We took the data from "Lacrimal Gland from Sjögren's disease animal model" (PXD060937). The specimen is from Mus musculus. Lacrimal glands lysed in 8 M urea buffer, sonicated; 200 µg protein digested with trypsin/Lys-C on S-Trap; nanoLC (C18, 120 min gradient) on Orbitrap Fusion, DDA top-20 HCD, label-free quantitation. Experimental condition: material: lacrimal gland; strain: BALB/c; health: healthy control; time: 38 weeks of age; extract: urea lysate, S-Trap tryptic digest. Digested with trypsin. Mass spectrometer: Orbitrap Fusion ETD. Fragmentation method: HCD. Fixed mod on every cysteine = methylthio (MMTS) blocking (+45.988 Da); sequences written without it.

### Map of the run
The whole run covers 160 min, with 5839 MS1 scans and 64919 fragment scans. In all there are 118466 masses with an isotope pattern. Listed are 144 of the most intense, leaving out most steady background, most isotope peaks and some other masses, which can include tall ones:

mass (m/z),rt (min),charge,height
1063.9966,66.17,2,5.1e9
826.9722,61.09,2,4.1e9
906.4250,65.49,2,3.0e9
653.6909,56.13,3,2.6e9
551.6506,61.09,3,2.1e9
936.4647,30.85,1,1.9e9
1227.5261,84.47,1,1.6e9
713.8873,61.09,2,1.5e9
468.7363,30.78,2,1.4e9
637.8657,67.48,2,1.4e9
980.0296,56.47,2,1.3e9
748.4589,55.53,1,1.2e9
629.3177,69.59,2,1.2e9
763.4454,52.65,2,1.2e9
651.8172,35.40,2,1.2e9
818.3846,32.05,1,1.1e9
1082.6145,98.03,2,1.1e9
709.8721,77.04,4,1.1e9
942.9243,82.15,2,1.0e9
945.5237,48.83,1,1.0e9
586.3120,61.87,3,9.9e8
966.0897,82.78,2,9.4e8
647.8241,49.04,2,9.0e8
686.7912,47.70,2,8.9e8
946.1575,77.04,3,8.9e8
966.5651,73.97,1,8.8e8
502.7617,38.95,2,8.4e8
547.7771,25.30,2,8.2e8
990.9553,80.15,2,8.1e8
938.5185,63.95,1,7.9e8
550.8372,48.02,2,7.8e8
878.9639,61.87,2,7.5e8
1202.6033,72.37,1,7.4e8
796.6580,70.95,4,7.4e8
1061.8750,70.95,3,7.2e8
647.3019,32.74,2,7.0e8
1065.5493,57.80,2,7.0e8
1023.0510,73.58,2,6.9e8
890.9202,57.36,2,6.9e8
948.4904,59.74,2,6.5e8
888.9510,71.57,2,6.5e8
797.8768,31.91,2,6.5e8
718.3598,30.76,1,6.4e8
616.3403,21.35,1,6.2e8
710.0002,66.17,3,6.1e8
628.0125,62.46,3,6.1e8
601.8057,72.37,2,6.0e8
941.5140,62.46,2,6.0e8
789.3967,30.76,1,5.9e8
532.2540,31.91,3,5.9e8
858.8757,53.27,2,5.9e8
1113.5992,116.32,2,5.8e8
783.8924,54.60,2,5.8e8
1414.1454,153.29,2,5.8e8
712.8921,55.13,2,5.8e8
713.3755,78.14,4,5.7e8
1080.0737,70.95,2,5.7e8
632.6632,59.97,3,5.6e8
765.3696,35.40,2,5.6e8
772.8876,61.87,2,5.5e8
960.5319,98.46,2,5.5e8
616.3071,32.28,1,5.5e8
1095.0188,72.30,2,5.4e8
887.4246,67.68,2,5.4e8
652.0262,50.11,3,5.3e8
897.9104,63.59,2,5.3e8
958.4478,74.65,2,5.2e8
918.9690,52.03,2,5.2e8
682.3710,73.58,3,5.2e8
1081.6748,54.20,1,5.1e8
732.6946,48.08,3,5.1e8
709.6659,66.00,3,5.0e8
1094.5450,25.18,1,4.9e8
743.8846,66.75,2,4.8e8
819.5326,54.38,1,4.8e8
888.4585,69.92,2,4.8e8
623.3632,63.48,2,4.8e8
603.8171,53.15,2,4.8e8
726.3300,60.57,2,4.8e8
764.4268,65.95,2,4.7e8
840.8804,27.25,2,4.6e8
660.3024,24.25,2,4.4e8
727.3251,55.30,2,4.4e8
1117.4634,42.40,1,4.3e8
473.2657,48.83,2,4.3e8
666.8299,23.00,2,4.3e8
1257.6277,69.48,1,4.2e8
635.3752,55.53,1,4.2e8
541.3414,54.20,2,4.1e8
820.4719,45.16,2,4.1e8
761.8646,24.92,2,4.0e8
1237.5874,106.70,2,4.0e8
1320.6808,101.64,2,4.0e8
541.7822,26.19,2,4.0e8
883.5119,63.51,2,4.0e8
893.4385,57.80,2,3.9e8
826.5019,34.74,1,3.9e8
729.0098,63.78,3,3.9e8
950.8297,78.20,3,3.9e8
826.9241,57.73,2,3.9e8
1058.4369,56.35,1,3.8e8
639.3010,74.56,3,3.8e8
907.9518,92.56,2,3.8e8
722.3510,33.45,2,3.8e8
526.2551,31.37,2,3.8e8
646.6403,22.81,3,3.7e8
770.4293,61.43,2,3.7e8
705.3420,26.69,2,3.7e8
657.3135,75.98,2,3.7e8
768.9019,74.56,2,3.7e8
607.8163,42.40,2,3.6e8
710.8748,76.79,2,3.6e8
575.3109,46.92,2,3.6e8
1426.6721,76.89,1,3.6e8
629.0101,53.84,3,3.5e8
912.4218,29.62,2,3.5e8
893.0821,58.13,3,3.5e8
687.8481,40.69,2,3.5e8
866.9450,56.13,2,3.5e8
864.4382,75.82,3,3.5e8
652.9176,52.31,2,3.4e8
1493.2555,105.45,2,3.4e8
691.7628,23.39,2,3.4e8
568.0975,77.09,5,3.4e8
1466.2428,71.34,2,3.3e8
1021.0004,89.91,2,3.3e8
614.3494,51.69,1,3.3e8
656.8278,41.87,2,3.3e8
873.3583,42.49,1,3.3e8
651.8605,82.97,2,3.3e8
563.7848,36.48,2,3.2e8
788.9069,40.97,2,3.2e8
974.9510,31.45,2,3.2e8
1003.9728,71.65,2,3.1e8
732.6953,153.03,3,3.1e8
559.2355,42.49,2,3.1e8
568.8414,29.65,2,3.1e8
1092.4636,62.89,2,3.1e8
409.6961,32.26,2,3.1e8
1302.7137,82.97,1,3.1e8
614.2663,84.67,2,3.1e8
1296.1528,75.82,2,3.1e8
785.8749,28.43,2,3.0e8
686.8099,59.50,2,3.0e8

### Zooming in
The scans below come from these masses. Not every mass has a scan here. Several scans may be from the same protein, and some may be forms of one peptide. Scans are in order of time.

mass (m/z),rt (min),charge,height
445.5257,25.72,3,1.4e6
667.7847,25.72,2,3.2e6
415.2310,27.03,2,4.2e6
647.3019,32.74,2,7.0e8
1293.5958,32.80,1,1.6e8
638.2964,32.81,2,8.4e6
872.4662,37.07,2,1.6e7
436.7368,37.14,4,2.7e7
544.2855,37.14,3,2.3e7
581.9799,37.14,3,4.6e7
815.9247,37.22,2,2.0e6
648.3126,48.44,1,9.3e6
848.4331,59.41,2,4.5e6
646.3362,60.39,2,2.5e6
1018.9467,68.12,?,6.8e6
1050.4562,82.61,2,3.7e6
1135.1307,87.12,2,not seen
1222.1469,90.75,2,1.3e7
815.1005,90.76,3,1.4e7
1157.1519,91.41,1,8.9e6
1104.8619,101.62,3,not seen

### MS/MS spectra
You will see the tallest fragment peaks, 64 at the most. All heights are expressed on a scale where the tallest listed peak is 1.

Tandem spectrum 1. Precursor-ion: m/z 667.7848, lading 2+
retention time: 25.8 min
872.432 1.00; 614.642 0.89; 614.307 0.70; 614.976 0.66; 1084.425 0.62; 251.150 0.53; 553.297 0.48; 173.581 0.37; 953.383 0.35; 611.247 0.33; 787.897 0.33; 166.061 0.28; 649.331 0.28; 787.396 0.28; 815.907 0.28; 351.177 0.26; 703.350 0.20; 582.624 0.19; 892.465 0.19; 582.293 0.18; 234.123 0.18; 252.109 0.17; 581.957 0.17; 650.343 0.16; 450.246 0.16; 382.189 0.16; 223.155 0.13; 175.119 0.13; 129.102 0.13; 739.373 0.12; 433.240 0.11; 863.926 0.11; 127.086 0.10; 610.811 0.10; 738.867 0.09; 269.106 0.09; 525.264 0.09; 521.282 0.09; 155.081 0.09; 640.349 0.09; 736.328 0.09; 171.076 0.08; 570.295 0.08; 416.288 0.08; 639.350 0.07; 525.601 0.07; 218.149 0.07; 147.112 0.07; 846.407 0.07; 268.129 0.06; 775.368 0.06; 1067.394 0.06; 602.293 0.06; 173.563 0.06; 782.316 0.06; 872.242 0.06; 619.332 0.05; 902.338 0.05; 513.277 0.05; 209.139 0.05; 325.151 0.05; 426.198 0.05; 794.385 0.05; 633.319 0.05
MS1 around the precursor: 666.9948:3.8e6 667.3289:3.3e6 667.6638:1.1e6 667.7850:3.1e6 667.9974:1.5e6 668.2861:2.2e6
Assignments:
ion	m/z
y1 +K	147.112
y2 +A	218.149
y4 +NT	433.240
y6 +AE	633.319
y7 +C	782.316
y9 +GN	953.383
y10 +M	1084.425
y11 2+ +H	611.247
b2 +IH	251.150
b3 +M	382.189
b8	902.338
y1-H2O	129.102
y10-NH3	1067.394
a2	223.155
Candidate peptides:
1) IHMGNCAENTAK (confidence 0.99)
From: Acetyl-CoA acetyltransferase, mitochondrial (Acat1, Q8QZT1)

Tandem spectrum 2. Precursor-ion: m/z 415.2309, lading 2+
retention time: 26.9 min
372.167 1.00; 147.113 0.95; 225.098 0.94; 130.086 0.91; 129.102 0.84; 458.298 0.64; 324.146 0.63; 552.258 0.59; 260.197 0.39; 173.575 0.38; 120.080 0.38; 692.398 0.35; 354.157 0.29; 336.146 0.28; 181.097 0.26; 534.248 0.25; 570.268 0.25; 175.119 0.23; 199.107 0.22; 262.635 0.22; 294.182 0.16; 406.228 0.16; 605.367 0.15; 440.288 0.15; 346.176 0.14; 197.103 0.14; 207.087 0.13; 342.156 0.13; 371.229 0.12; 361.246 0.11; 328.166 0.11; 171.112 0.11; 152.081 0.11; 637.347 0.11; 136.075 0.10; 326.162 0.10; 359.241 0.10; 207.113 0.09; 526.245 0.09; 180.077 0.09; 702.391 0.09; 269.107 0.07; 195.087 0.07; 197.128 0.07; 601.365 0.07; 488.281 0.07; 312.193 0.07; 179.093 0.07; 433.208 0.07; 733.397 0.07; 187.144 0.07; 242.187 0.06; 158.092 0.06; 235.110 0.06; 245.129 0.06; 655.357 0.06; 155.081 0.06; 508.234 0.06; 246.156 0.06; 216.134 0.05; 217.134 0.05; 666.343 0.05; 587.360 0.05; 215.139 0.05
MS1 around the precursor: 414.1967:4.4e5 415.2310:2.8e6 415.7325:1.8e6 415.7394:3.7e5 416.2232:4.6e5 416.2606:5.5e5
Assignments:
ion	m/z
y1 +K	147.113
y2 +L	260.197
y3 +T	361.246
y4 +P	458.298
y5 +F	605.367
y6 +S	692.398
b2 +HS	225.098
b3 +F	372.167
b5 +PT	570.268
y1-H2O	129.102
y1-NH3	130.086
y2-H2O	242.187
y4-H2O	440.288
y5-H2O	587.360
y5-H2O 2+	294.182
b2-H2O	207.087
b3-H2O	354.157
b5-H2O	552.258
a2	197.103
prec-H2O 2+	406.228
int(PT-CO)	171.112
int(PT-H2O)	181.097
int(TL-CO)	187.144
int(TL-H2O)	197.128
int(PT)	199.107
int(SF-CO)	207.113
int(TL)	215.139
int(FP-CO)	217.134
int(SF)	235.110
int(FP)	245.129
int(PTL)	312.193
int(FPT-H2O)	328.166
int(FPT)	346.176
int(SFPT)	433.208
immonium F	120.080
Candidate peptides:
1) HSFPTLK (confidence 0.99)
From: Protein disulfide-isomerase (P4hb, P09103)

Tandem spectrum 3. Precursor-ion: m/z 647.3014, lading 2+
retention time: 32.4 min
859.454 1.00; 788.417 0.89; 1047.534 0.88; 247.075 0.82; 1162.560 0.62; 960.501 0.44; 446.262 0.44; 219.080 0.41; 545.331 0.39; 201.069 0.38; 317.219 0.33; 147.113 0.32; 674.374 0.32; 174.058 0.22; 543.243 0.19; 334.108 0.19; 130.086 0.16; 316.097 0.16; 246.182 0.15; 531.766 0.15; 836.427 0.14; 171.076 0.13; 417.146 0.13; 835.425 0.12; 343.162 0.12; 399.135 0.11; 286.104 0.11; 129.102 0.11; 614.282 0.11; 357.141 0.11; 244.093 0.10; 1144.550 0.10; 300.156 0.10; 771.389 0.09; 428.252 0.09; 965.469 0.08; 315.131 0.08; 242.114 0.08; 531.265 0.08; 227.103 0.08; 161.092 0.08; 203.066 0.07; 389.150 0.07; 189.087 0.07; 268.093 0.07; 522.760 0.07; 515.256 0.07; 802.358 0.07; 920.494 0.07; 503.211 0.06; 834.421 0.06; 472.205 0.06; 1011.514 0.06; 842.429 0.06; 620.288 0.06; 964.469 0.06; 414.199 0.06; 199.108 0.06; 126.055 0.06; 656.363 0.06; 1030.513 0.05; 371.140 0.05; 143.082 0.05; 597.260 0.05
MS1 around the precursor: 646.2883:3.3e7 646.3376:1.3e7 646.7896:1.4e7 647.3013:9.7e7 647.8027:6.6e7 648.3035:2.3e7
Assignments:
ion	m/z
y1 +K	147.113
y2 +V	246.182
y3 +A	317.219
y4 +E	446.262
y5 +V	545.331
y6 +E	674.374
y7 +N	788.417
y8 +A	859.454
y9 +T	960.501
y10 +S	1047.534
y11 +D	1162.560
b2 +MD	247.075
b3 +S	334.108
y1-H2O	129.102
y1-NH3	130.086
y4-H2O	428.252
y6-H2O	656.363
y7-NH3	771.389
y8-NH3	842.429
y10-NH3	1030.513
y11-H2O	1144.550
b3-H2O	316.097
b4-H2O	417.146
a2	219.080
int(ST-CO)	161.092
int(ST-H2O)	171.076
int(ST)	189.087
int(DS)	203.066
int(NE)	244.093
int(VEA)	300.156
int(ANE)	315.131
int(NEV)	343.162
int(ANEV)	414.199
int(NEVE)	472.205
Candidate peptides:
1) MDSTANEVEAVK (confidence 0.99)
From: Protein disulfide-isomerase (P4hb, P09103)

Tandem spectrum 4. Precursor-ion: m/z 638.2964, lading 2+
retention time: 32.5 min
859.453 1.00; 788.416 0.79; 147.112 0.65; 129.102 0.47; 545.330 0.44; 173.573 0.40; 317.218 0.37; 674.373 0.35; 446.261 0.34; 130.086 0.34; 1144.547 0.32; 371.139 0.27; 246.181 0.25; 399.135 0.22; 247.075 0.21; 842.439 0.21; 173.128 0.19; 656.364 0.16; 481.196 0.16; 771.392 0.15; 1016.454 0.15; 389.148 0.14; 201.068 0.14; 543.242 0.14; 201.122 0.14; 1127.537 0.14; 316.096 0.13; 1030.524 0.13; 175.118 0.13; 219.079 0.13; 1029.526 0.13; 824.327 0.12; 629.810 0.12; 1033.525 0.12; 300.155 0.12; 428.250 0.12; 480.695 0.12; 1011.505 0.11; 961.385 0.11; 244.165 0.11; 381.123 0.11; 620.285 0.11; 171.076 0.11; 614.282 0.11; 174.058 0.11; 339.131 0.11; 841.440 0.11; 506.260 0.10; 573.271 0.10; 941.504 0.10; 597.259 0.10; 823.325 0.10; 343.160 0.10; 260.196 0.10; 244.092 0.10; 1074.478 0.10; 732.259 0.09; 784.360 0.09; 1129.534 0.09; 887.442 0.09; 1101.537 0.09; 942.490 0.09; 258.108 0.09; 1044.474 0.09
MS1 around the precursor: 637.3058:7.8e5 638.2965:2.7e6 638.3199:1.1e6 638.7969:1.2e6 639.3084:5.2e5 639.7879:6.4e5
Compared with scan 3, the neutral mass is about 18.01 Da lighter. Shared peaks include scan 3's y1, y2, y3, y4, y5, y6, y7 and y8. Shifted by that mass: scan 3's y9 to 942.490, y10 to 1029.526, y11 to 1144.547.
Assignments:
ion	m/z
y1 +K	147.112
y2 +V	246.181
y3 +A	317.218
y4 +E	446.261
y5 +V	545.330
y6 +E	674.373
y7 +N	788.416
y8 +A	859.453
y9 +T[-18.0106]	942.490
y10 +S	1029.526
y11 +D	1144.547
b2 +MD	247.075
y1-H2O	129.102
y1-NH3	130.086
y4-H2O	428.250
y6-H2O	656.364
y7-NH3	771.392
y8-H2O	841.440
y10-H2O	1011.505
y10-H2O 2+	506.260
b3-H2O	316.096
b4-H2O	399.135
a2	219.079
int(ST[-18.0106])	171.076
int(NE)	244.092
int(VEA)	300.155
int(NEV)	343.160
y10 13C	1030.524
Candidate peptides:
1) MDST[-18.0106]ANEVEAVK (confidence 0.85)
2) MDS[-18.0106]TANEVEAVK (confidence 0.05)
From: Protein disulfide-isomerase (P4hb, P09103)

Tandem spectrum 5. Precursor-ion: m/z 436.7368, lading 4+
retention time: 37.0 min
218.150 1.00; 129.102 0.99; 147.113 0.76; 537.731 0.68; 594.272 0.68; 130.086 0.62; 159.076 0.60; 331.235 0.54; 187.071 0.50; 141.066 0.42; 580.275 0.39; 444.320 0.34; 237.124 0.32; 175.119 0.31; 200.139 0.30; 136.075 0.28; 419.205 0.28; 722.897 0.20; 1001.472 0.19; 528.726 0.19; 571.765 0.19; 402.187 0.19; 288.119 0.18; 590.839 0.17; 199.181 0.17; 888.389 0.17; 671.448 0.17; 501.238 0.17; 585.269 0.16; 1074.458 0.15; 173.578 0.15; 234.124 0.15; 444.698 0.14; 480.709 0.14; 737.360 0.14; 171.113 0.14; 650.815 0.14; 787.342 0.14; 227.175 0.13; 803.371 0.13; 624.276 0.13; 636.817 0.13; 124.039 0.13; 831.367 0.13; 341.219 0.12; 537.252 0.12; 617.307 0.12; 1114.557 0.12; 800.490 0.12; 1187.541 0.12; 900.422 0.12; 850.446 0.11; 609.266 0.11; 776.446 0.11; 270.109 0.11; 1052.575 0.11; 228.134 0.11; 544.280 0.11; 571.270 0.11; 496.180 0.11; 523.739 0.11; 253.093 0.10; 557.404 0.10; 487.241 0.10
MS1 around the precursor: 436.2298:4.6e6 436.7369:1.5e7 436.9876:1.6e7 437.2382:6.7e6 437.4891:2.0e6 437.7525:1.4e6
Assignments:
ion	m/z
y1 +K	147.113
y2 +A	218.150
y3 +I	331.235
y4 +I	444.320
y5 +I	557.404
y6 +N	671.448
y7 +E	800.490
y9 +DH	1052.575
y10 2+ +K	590.839
y12 2+ +TY	722.897
b2 +LG	171.113
b9 2+	537.252
b10 +N	1187.541
b10 2+	594.272
b11 2+ +I	650.815
y1-H2O	129.102
y1-NH3	130.086
y2-H2O	200.139
b10-H2O 2+	585.269
int(GET-H2O)	270.109
int(GET)	288.119
int(NII)	341.219
int(DHEN)	496.180
immonium Y	136.075
Candidate peptides:
1) LGETYKDHENIIIAK (confidence 0.99)
From: Protein disulfide-isomerase (P4hb, P09103)

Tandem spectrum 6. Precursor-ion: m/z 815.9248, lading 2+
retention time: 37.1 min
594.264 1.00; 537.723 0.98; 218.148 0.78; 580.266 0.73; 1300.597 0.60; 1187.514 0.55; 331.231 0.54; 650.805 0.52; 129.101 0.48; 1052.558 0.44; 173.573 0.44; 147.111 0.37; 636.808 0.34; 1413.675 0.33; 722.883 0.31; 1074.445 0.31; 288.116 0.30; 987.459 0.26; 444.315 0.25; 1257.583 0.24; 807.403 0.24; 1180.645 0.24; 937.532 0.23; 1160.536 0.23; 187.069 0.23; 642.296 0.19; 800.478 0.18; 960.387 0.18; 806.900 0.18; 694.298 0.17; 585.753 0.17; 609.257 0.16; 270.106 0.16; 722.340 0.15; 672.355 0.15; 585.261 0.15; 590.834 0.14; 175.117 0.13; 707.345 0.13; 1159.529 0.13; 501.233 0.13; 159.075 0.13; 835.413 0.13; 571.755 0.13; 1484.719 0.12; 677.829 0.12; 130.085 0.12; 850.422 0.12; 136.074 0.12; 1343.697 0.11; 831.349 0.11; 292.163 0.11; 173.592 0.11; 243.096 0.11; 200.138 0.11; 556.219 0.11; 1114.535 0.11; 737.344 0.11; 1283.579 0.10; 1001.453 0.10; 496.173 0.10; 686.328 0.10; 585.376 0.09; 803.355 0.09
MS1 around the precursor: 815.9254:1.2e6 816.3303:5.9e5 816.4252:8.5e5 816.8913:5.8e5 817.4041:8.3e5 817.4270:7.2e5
Against scan 5, this peptide measures about 113.08 Da lighter. Shared peaks include scan 5's y1, y2, y3, y4, y7, y9, y10 2+ and y12 2+. Shifted by that mass, divided by the ion's charge: that scan's b10 to 1074.445 (b9 here), b10 2+ to 537.723 (b9 2+ here), b11 2+ to 594.264 (b10 2+ here).
Assignments:
ion	m/z
y1 +K	147.111
y2 +A	218.148
y3 +I	331.231
y4 +I	444.315
y7 +ENI	800.478
y8 +H	937.532
y9 +D	1052.558
y10 +K	1180.645
y10 2+	590.834
y11 +Y	1343.697
y11 2+	672.355
y12 2+ +T	722.883
b2 +GE	187.069
b3 +T	288.116
b6 +YKD	694.298
b7 +H	831.349
b8 +E	960.387
b9 +N	1074.445
b9 2+	537.723
b10 +I	1187.514
b10 2+	594.264
b11 +I	1300.597
b11 2+	650.805
b12 +I	1413.675
b12 2+	707.345
b13 +A	1484.719
y1-H2O	129.101
y1-NH3	130.085
y2-H2O	200.138
b3-H2O	270.106
b10-H2O 2+	585.261
b10-NH3 2+	585.753
b11-NH3	1283.579
b11-NH3 2+	642.296
a2	159.075
a7	803.355
a10	1159.529
prec-H2O 2+	806.900
prec-NH3 2+	807.403
int(YK)	292.163
int(DHEN)	496.173
immonium Y	136.074
Candidate peptides:
1) GETYKDHENIIIAK (confidence 0.99)
From: Protein disulfide-isomerase (P4hb, P09103)

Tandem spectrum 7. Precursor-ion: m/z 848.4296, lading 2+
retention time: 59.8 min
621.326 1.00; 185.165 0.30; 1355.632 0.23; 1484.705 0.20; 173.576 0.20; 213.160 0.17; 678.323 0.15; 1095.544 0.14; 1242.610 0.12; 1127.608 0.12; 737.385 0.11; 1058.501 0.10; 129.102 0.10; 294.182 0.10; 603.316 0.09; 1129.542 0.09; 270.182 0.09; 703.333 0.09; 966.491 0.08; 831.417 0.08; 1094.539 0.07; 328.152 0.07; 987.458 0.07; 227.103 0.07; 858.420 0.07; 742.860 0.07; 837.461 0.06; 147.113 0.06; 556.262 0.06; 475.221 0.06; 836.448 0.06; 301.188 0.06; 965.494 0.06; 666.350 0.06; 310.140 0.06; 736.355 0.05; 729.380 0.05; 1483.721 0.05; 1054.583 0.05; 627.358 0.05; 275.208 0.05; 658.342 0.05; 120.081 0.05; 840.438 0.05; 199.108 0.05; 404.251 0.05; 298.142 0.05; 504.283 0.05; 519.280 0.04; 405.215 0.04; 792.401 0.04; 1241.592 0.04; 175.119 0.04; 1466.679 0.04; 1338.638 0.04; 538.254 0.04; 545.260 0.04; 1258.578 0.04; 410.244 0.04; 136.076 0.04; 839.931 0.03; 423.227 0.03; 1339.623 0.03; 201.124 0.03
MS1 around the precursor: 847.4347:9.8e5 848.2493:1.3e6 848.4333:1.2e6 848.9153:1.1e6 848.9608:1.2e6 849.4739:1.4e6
Assignments:
ion	m/z
y1 +K	147.113
y2 +K	275.208
y3 +E	404.251
y4 +D	519.280
y5 +F	666.350
y6 +A	737.385
y7 +V	836.448
y8 +E	965.494
y9 +E	1094.539
y10 +F	1241.592
y11 +N	1355.632
y11 2+	678.323
y13 +GA	1483.721
b2 +LV	213.160
b3 +G	270.182
y1-H2O	129.102
y11-NH3	1338.638
y13-NH3	1466.679
a2	185.165
prec-NH3 2+	839.931
immonium F	120.081
prec-NH3 2+ 13C	840.438
Candidate peptides:
1) LVGANFEEVAFDEKK (confidence 0.99)
From: Protein disulfide-isomerase (P4hb, P09103)

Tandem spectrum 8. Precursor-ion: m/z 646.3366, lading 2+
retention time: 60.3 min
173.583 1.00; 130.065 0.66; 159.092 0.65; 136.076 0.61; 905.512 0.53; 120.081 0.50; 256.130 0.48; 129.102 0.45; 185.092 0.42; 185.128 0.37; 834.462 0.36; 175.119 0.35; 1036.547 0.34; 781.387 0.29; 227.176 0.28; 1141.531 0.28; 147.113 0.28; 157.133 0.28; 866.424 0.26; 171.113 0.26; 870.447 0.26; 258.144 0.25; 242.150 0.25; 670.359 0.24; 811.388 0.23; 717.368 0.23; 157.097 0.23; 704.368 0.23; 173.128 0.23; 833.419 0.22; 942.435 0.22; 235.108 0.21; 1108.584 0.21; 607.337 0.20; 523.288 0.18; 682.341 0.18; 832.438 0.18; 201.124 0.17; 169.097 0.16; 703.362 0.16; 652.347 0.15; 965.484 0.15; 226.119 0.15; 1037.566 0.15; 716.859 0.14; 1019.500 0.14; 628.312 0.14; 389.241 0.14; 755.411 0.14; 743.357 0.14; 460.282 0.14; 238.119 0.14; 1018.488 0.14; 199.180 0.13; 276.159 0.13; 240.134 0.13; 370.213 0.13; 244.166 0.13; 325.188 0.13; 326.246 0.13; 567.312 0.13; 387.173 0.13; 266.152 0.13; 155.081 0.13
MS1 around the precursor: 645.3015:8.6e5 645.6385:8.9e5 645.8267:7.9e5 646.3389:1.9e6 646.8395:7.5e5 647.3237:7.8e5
Assignments:
ion	m/z
y1 +K	147.113
y2 +E	276.159
y3 +I	389.241
y4 +A	460.282
y5 +F	607.337
y8 +GGL	834.462
y9 +A	905.512
y10 +M	1036.547
b2 +SP	185.092
b3 +A	256.130
b4 +M	387.173
y1-H2O	129.102
y2-H2O	258.144
b3-H2O	238.119
a2	157.097
immonium F	120.081
Candidate peptides:
1) SPAMAGGLFAIEK (confidence 0.99)
From: N-acetylgalactosaminyltransferase 7 (Galnt7, Q80VA0)

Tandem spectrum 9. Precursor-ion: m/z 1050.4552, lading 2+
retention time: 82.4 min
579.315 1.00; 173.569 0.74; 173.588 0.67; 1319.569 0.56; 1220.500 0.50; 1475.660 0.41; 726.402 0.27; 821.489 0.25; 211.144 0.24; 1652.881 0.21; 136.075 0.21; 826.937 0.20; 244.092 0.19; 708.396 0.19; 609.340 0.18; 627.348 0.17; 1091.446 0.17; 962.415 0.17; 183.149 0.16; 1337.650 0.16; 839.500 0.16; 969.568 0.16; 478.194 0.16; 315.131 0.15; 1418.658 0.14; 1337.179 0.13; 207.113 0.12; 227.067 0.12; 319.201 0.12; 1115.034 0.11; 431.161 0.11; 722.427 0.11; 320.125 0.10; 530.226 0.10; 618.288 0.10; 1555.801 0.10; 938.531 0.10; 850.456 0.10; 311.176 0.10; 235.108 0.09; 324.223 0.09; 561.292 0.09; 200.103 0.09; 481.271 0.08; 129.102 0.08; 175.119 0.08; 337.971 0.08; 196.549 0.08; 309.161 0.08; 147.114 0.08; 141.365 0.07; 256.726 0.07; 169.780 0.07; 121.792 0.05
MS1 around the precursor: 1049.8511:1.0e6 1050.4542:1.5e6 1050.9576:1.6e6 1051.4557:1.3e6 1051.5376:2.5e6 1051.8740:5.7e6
Assignments:
ion	m/z
y1 +K	147.114
y3 +TA	319.201
y5 +PY	579.315
y8 +SCF	962.415
y10 +EE	1220.500
y11 +V	1319.569
y13 +GV	1475.660
b2 +YA	235.108
b4 +QD	478.194
y1-H2O	129.102
a2	207.113
int(AQD)	315.131
int(DFG)	320.125
immonium Y	136.075
Candidate peptides:
1) YAQDFGVVEESCFPYTAK (confidence 0.99)
From: Dipeptidyl peptidase 1 (Ctsc, P97821)

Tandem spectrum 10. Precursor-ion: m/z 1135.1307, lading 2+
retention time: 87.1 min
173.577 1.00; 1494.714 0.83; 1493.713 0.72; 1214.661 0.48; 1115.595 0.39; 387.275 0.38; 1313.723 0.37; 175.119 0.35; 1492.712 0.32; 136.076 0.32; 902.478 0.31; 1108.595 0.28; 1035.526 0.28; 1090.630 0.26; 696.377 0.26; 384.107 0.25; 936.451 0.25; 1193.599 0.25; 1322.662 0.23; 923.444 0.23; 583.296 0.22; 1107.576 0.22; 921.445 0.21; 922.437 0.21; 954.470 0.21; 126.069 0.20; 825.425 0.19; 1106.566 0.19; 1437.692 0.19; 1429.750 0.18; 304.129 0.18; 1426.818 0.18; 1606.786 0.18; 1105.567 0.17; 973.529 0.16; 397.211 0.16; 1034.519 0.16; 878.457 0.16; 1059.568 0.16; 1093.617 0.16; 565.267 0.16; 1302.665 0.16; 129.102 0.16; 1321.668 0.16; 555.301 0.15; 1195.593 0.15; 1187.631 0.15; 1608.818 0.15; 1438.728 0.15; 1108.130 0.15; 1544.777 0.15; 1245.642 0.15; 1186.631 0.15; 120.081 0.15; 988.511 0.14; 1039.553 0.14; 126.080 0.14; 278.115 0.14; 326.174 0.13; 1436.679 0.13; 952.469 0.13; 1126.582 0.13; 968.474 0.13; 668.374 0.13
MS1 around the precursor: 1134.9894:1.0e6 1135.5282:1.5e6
Assignments:
ion	m/z
y1 +R	175.119
y9	902.478
y11 +NV	1115.595
y12 +V	1214.661
y13 +V	1313.723
y14 +L	1426.818
immonium Y	136.076
Candidate peptides:
1) ILGPLADYLVVNVSSPNTAGLR (confidence 0.90)
From: Dihydroorotate dehydrogenase (quinone), mitochondrial (Dhodh, O35435)

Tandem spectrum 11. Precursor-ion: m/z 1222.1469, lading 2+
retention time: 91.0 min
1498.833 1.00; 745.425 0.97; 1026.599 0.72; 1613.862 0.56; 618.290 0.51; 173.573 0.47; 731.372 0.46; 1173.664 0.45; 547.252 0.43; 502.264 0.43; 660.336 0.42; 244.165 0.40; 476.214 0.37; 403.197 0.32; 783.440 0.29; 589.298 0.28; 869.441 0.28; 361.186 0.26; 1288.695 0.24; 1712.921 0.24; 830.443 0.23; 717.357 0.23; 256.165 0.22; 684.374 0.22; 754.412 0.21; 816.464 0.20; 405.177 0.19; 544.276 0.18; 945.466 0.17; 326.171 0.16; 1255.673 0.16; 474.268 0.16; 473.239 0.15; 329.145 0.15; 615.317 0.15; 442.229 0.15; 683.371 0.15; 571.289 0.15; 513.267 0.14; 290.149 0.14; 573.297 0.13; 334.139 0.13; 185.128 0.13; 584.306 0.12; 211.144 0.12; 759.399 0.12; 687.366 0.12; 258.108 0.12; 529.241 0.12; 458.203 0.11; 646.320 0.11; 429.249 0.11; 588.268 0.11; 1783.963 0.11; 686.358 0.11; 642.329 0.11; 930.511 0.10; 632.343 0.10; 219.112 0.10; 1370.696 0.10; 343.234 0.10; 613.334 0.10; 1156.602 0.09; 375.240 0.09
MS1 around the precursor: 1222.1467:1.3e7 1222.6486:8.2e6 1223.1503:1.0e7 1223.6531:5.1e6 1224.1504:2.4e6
Assignments:
ion	m/z
y2 +PK	244.165
y3 +V	343.234
y7	745.425
y8 +A	816.464
y10 +PL	1026.599
y11 +F	1173.664
y12 +D	1288.695
y14 +PI	1498.833
y15 +D	1613.862
y16 +V	1712.921
y17 +A	1783.963
b2 +IA	185.128
b3 +A	256.165
b5 +FA	474.268
b6 +D	589.298
b7 +A	660.336
b8 +A	731.372
b9 +V	830.443
b10 +D	945.466
y23-H2O 2+	1156.602
b6-H2O	571.289
b7-H2O	642.329
a7	632.343
int(PI)	211.144
int(AF)	219.112
int(ADA)	258.108
int(AAF)	290.149
int(DPI)	326.171
int(ADAA)	329.145
int(FAD)	334.139
int(AAFA)	361.186
int(APAY)	403.197
int(AFAD)	405.177
int(FPLA)	429.249
int(PIDF)	473.239
int(PAYAV)	502.264
int(PLAPAY)	613.334
int(PIDFPL)	683.371
Candidate peptides:
1) IAAFADAAVDPIDFPLAPAYAVPK (confidence 0.99)
From: Acetyl-CoA acetyltransferase, mitochondrial (Acat1, Q8QZT1)

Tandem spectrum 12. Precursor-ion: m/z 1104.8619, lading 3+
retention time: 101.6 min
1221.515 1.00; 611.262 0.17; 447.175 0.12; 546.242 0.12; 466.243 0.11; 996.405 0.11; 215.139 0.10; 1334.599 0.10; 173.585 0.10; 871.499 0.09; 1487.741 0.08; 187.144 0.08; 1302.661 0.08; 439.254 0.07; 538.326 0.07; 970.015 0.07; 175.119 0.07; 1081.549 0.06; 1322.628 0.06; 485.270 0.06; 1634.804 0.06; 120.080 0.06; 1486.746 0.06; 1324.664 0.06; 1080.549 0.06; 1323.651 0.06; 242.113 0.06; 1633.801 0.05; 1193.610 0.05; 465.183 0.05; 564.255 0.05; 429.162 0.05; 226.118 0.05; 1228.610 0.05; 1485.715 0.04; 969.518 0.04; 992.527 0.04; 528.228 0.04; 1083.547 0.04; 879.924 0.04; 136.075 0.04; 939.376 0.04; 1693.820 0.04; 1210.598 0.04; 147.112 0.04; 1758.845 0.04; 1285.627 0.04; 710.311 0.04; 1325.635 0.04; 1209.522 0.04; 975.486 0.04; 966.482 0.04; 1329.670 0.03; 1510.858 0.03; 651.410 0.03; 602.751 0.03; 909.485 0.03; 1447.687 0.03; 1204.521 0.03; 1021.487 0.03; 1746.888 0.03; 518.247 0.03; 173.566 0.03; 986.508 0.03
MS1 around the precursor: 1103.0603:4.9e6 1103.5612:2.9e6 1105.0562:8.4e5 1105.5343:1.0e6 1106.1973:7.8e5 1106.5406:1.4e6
Assignments:
ion	m/z
y1 +R	175.119
y4 +GYA	466.243
y6 +ED	710.311
y9 +GGD	939.376
y10 +G	996.405
y12 +PQ	1221.515
y12 2+	611.262
y13 +I	1334.599
y14 +I	1447.687
b2 +TI	215.139
b4 +CT	465.183
b5 +V	564.255
y12-NH3 2+	602.751
b4-H2O	447.175
b5-H2O	546.242
b10-H2O	1083.547
a2	187.144
int(PQ)	226.118
int(PIID)	439.254
int(PIIDV)	538.326
int(PIIDVI)	651.410
immonium Y	136.075
Candidate peptides:
1) TICTVPIIDVISGNTYEIIPQGGGDEDGYAR (confidence 0.90)
From: N-acetylgalactosaminyltransferase 7 (Galnt7, Q80VA0)

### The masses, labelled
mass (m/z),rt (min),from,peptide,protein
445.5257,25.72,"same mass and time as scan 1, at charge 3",IHMGNCAENTAK,Acat1
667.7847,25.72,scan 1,IHMGNCAENTAK,Acat1
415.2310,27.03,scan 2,HSFPTLK,P4hb
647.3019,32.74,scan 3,MDSTANEVEAVK,P4hb
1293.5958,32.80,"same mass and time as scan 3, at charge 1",MDSTANEVEAVK,P4hb
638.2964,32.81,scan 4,MDST[-18.0106]ANEVEAVK (site uncertain),P4hb
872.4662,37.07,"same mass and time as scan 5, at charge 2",LGETYKDHENIIIAK,P4hb
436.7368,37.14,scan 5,LGETYKDHENIIIAK,P4hb
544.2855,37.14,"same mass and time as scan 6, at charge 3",GETYKDHENIIIAK,P4hb
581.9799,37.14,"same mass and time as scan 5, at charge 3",LGETYKDHENIIIAK,P4hb
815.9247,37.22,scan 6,GETYKDHENIIIAK,P4hb
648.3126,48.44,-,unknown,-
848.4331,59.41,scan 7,LVGANFEEVAFDEKK,P4hb
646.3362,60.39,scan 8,SPAMAGGLFAIEK,Galnt7
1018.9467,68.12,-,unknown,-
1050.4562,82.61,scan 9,YAQDFGVVEESCFPYTAK,Ctsc
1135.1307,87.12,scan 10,ILGPLADYLVVNVSSPNTAGLR,Dhodh
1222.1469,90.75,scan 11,IAAFADAAVDPIDFPLAPAYAVPK,Acat1
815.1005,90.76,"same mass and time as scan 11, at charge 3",IAAFADAAVDPIDFPLAPAYAVPK,Acat1
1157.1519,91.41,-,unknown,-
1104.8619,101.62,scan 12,TICTVPIIDVISGNTYEIIPQGGGDEDGYAR,Galnt7

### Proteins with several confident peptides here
- Scans 1 and 11: 2 peptides of Acetyl-CoA acetyltransferase, mitochondrial (Acat1, Q8QZT1). These scans cover residues 188-199 and 309-332 of its 424 residues.
- Scans 2, 3, 4, 5, 6 and 7: 5 peptides of Protein disulfide-isomerase (P4hb, P09103). These scans cover residues 374-388, 412-438 and 440-446 of its 509 residues.
- Scans 8 and 12: 2 peptides of N-acetylgalactosaminyltransferase 7 (Galnt7, Q80VA0). These scans cover residues 323-353 and 384-396 of its 657 residues.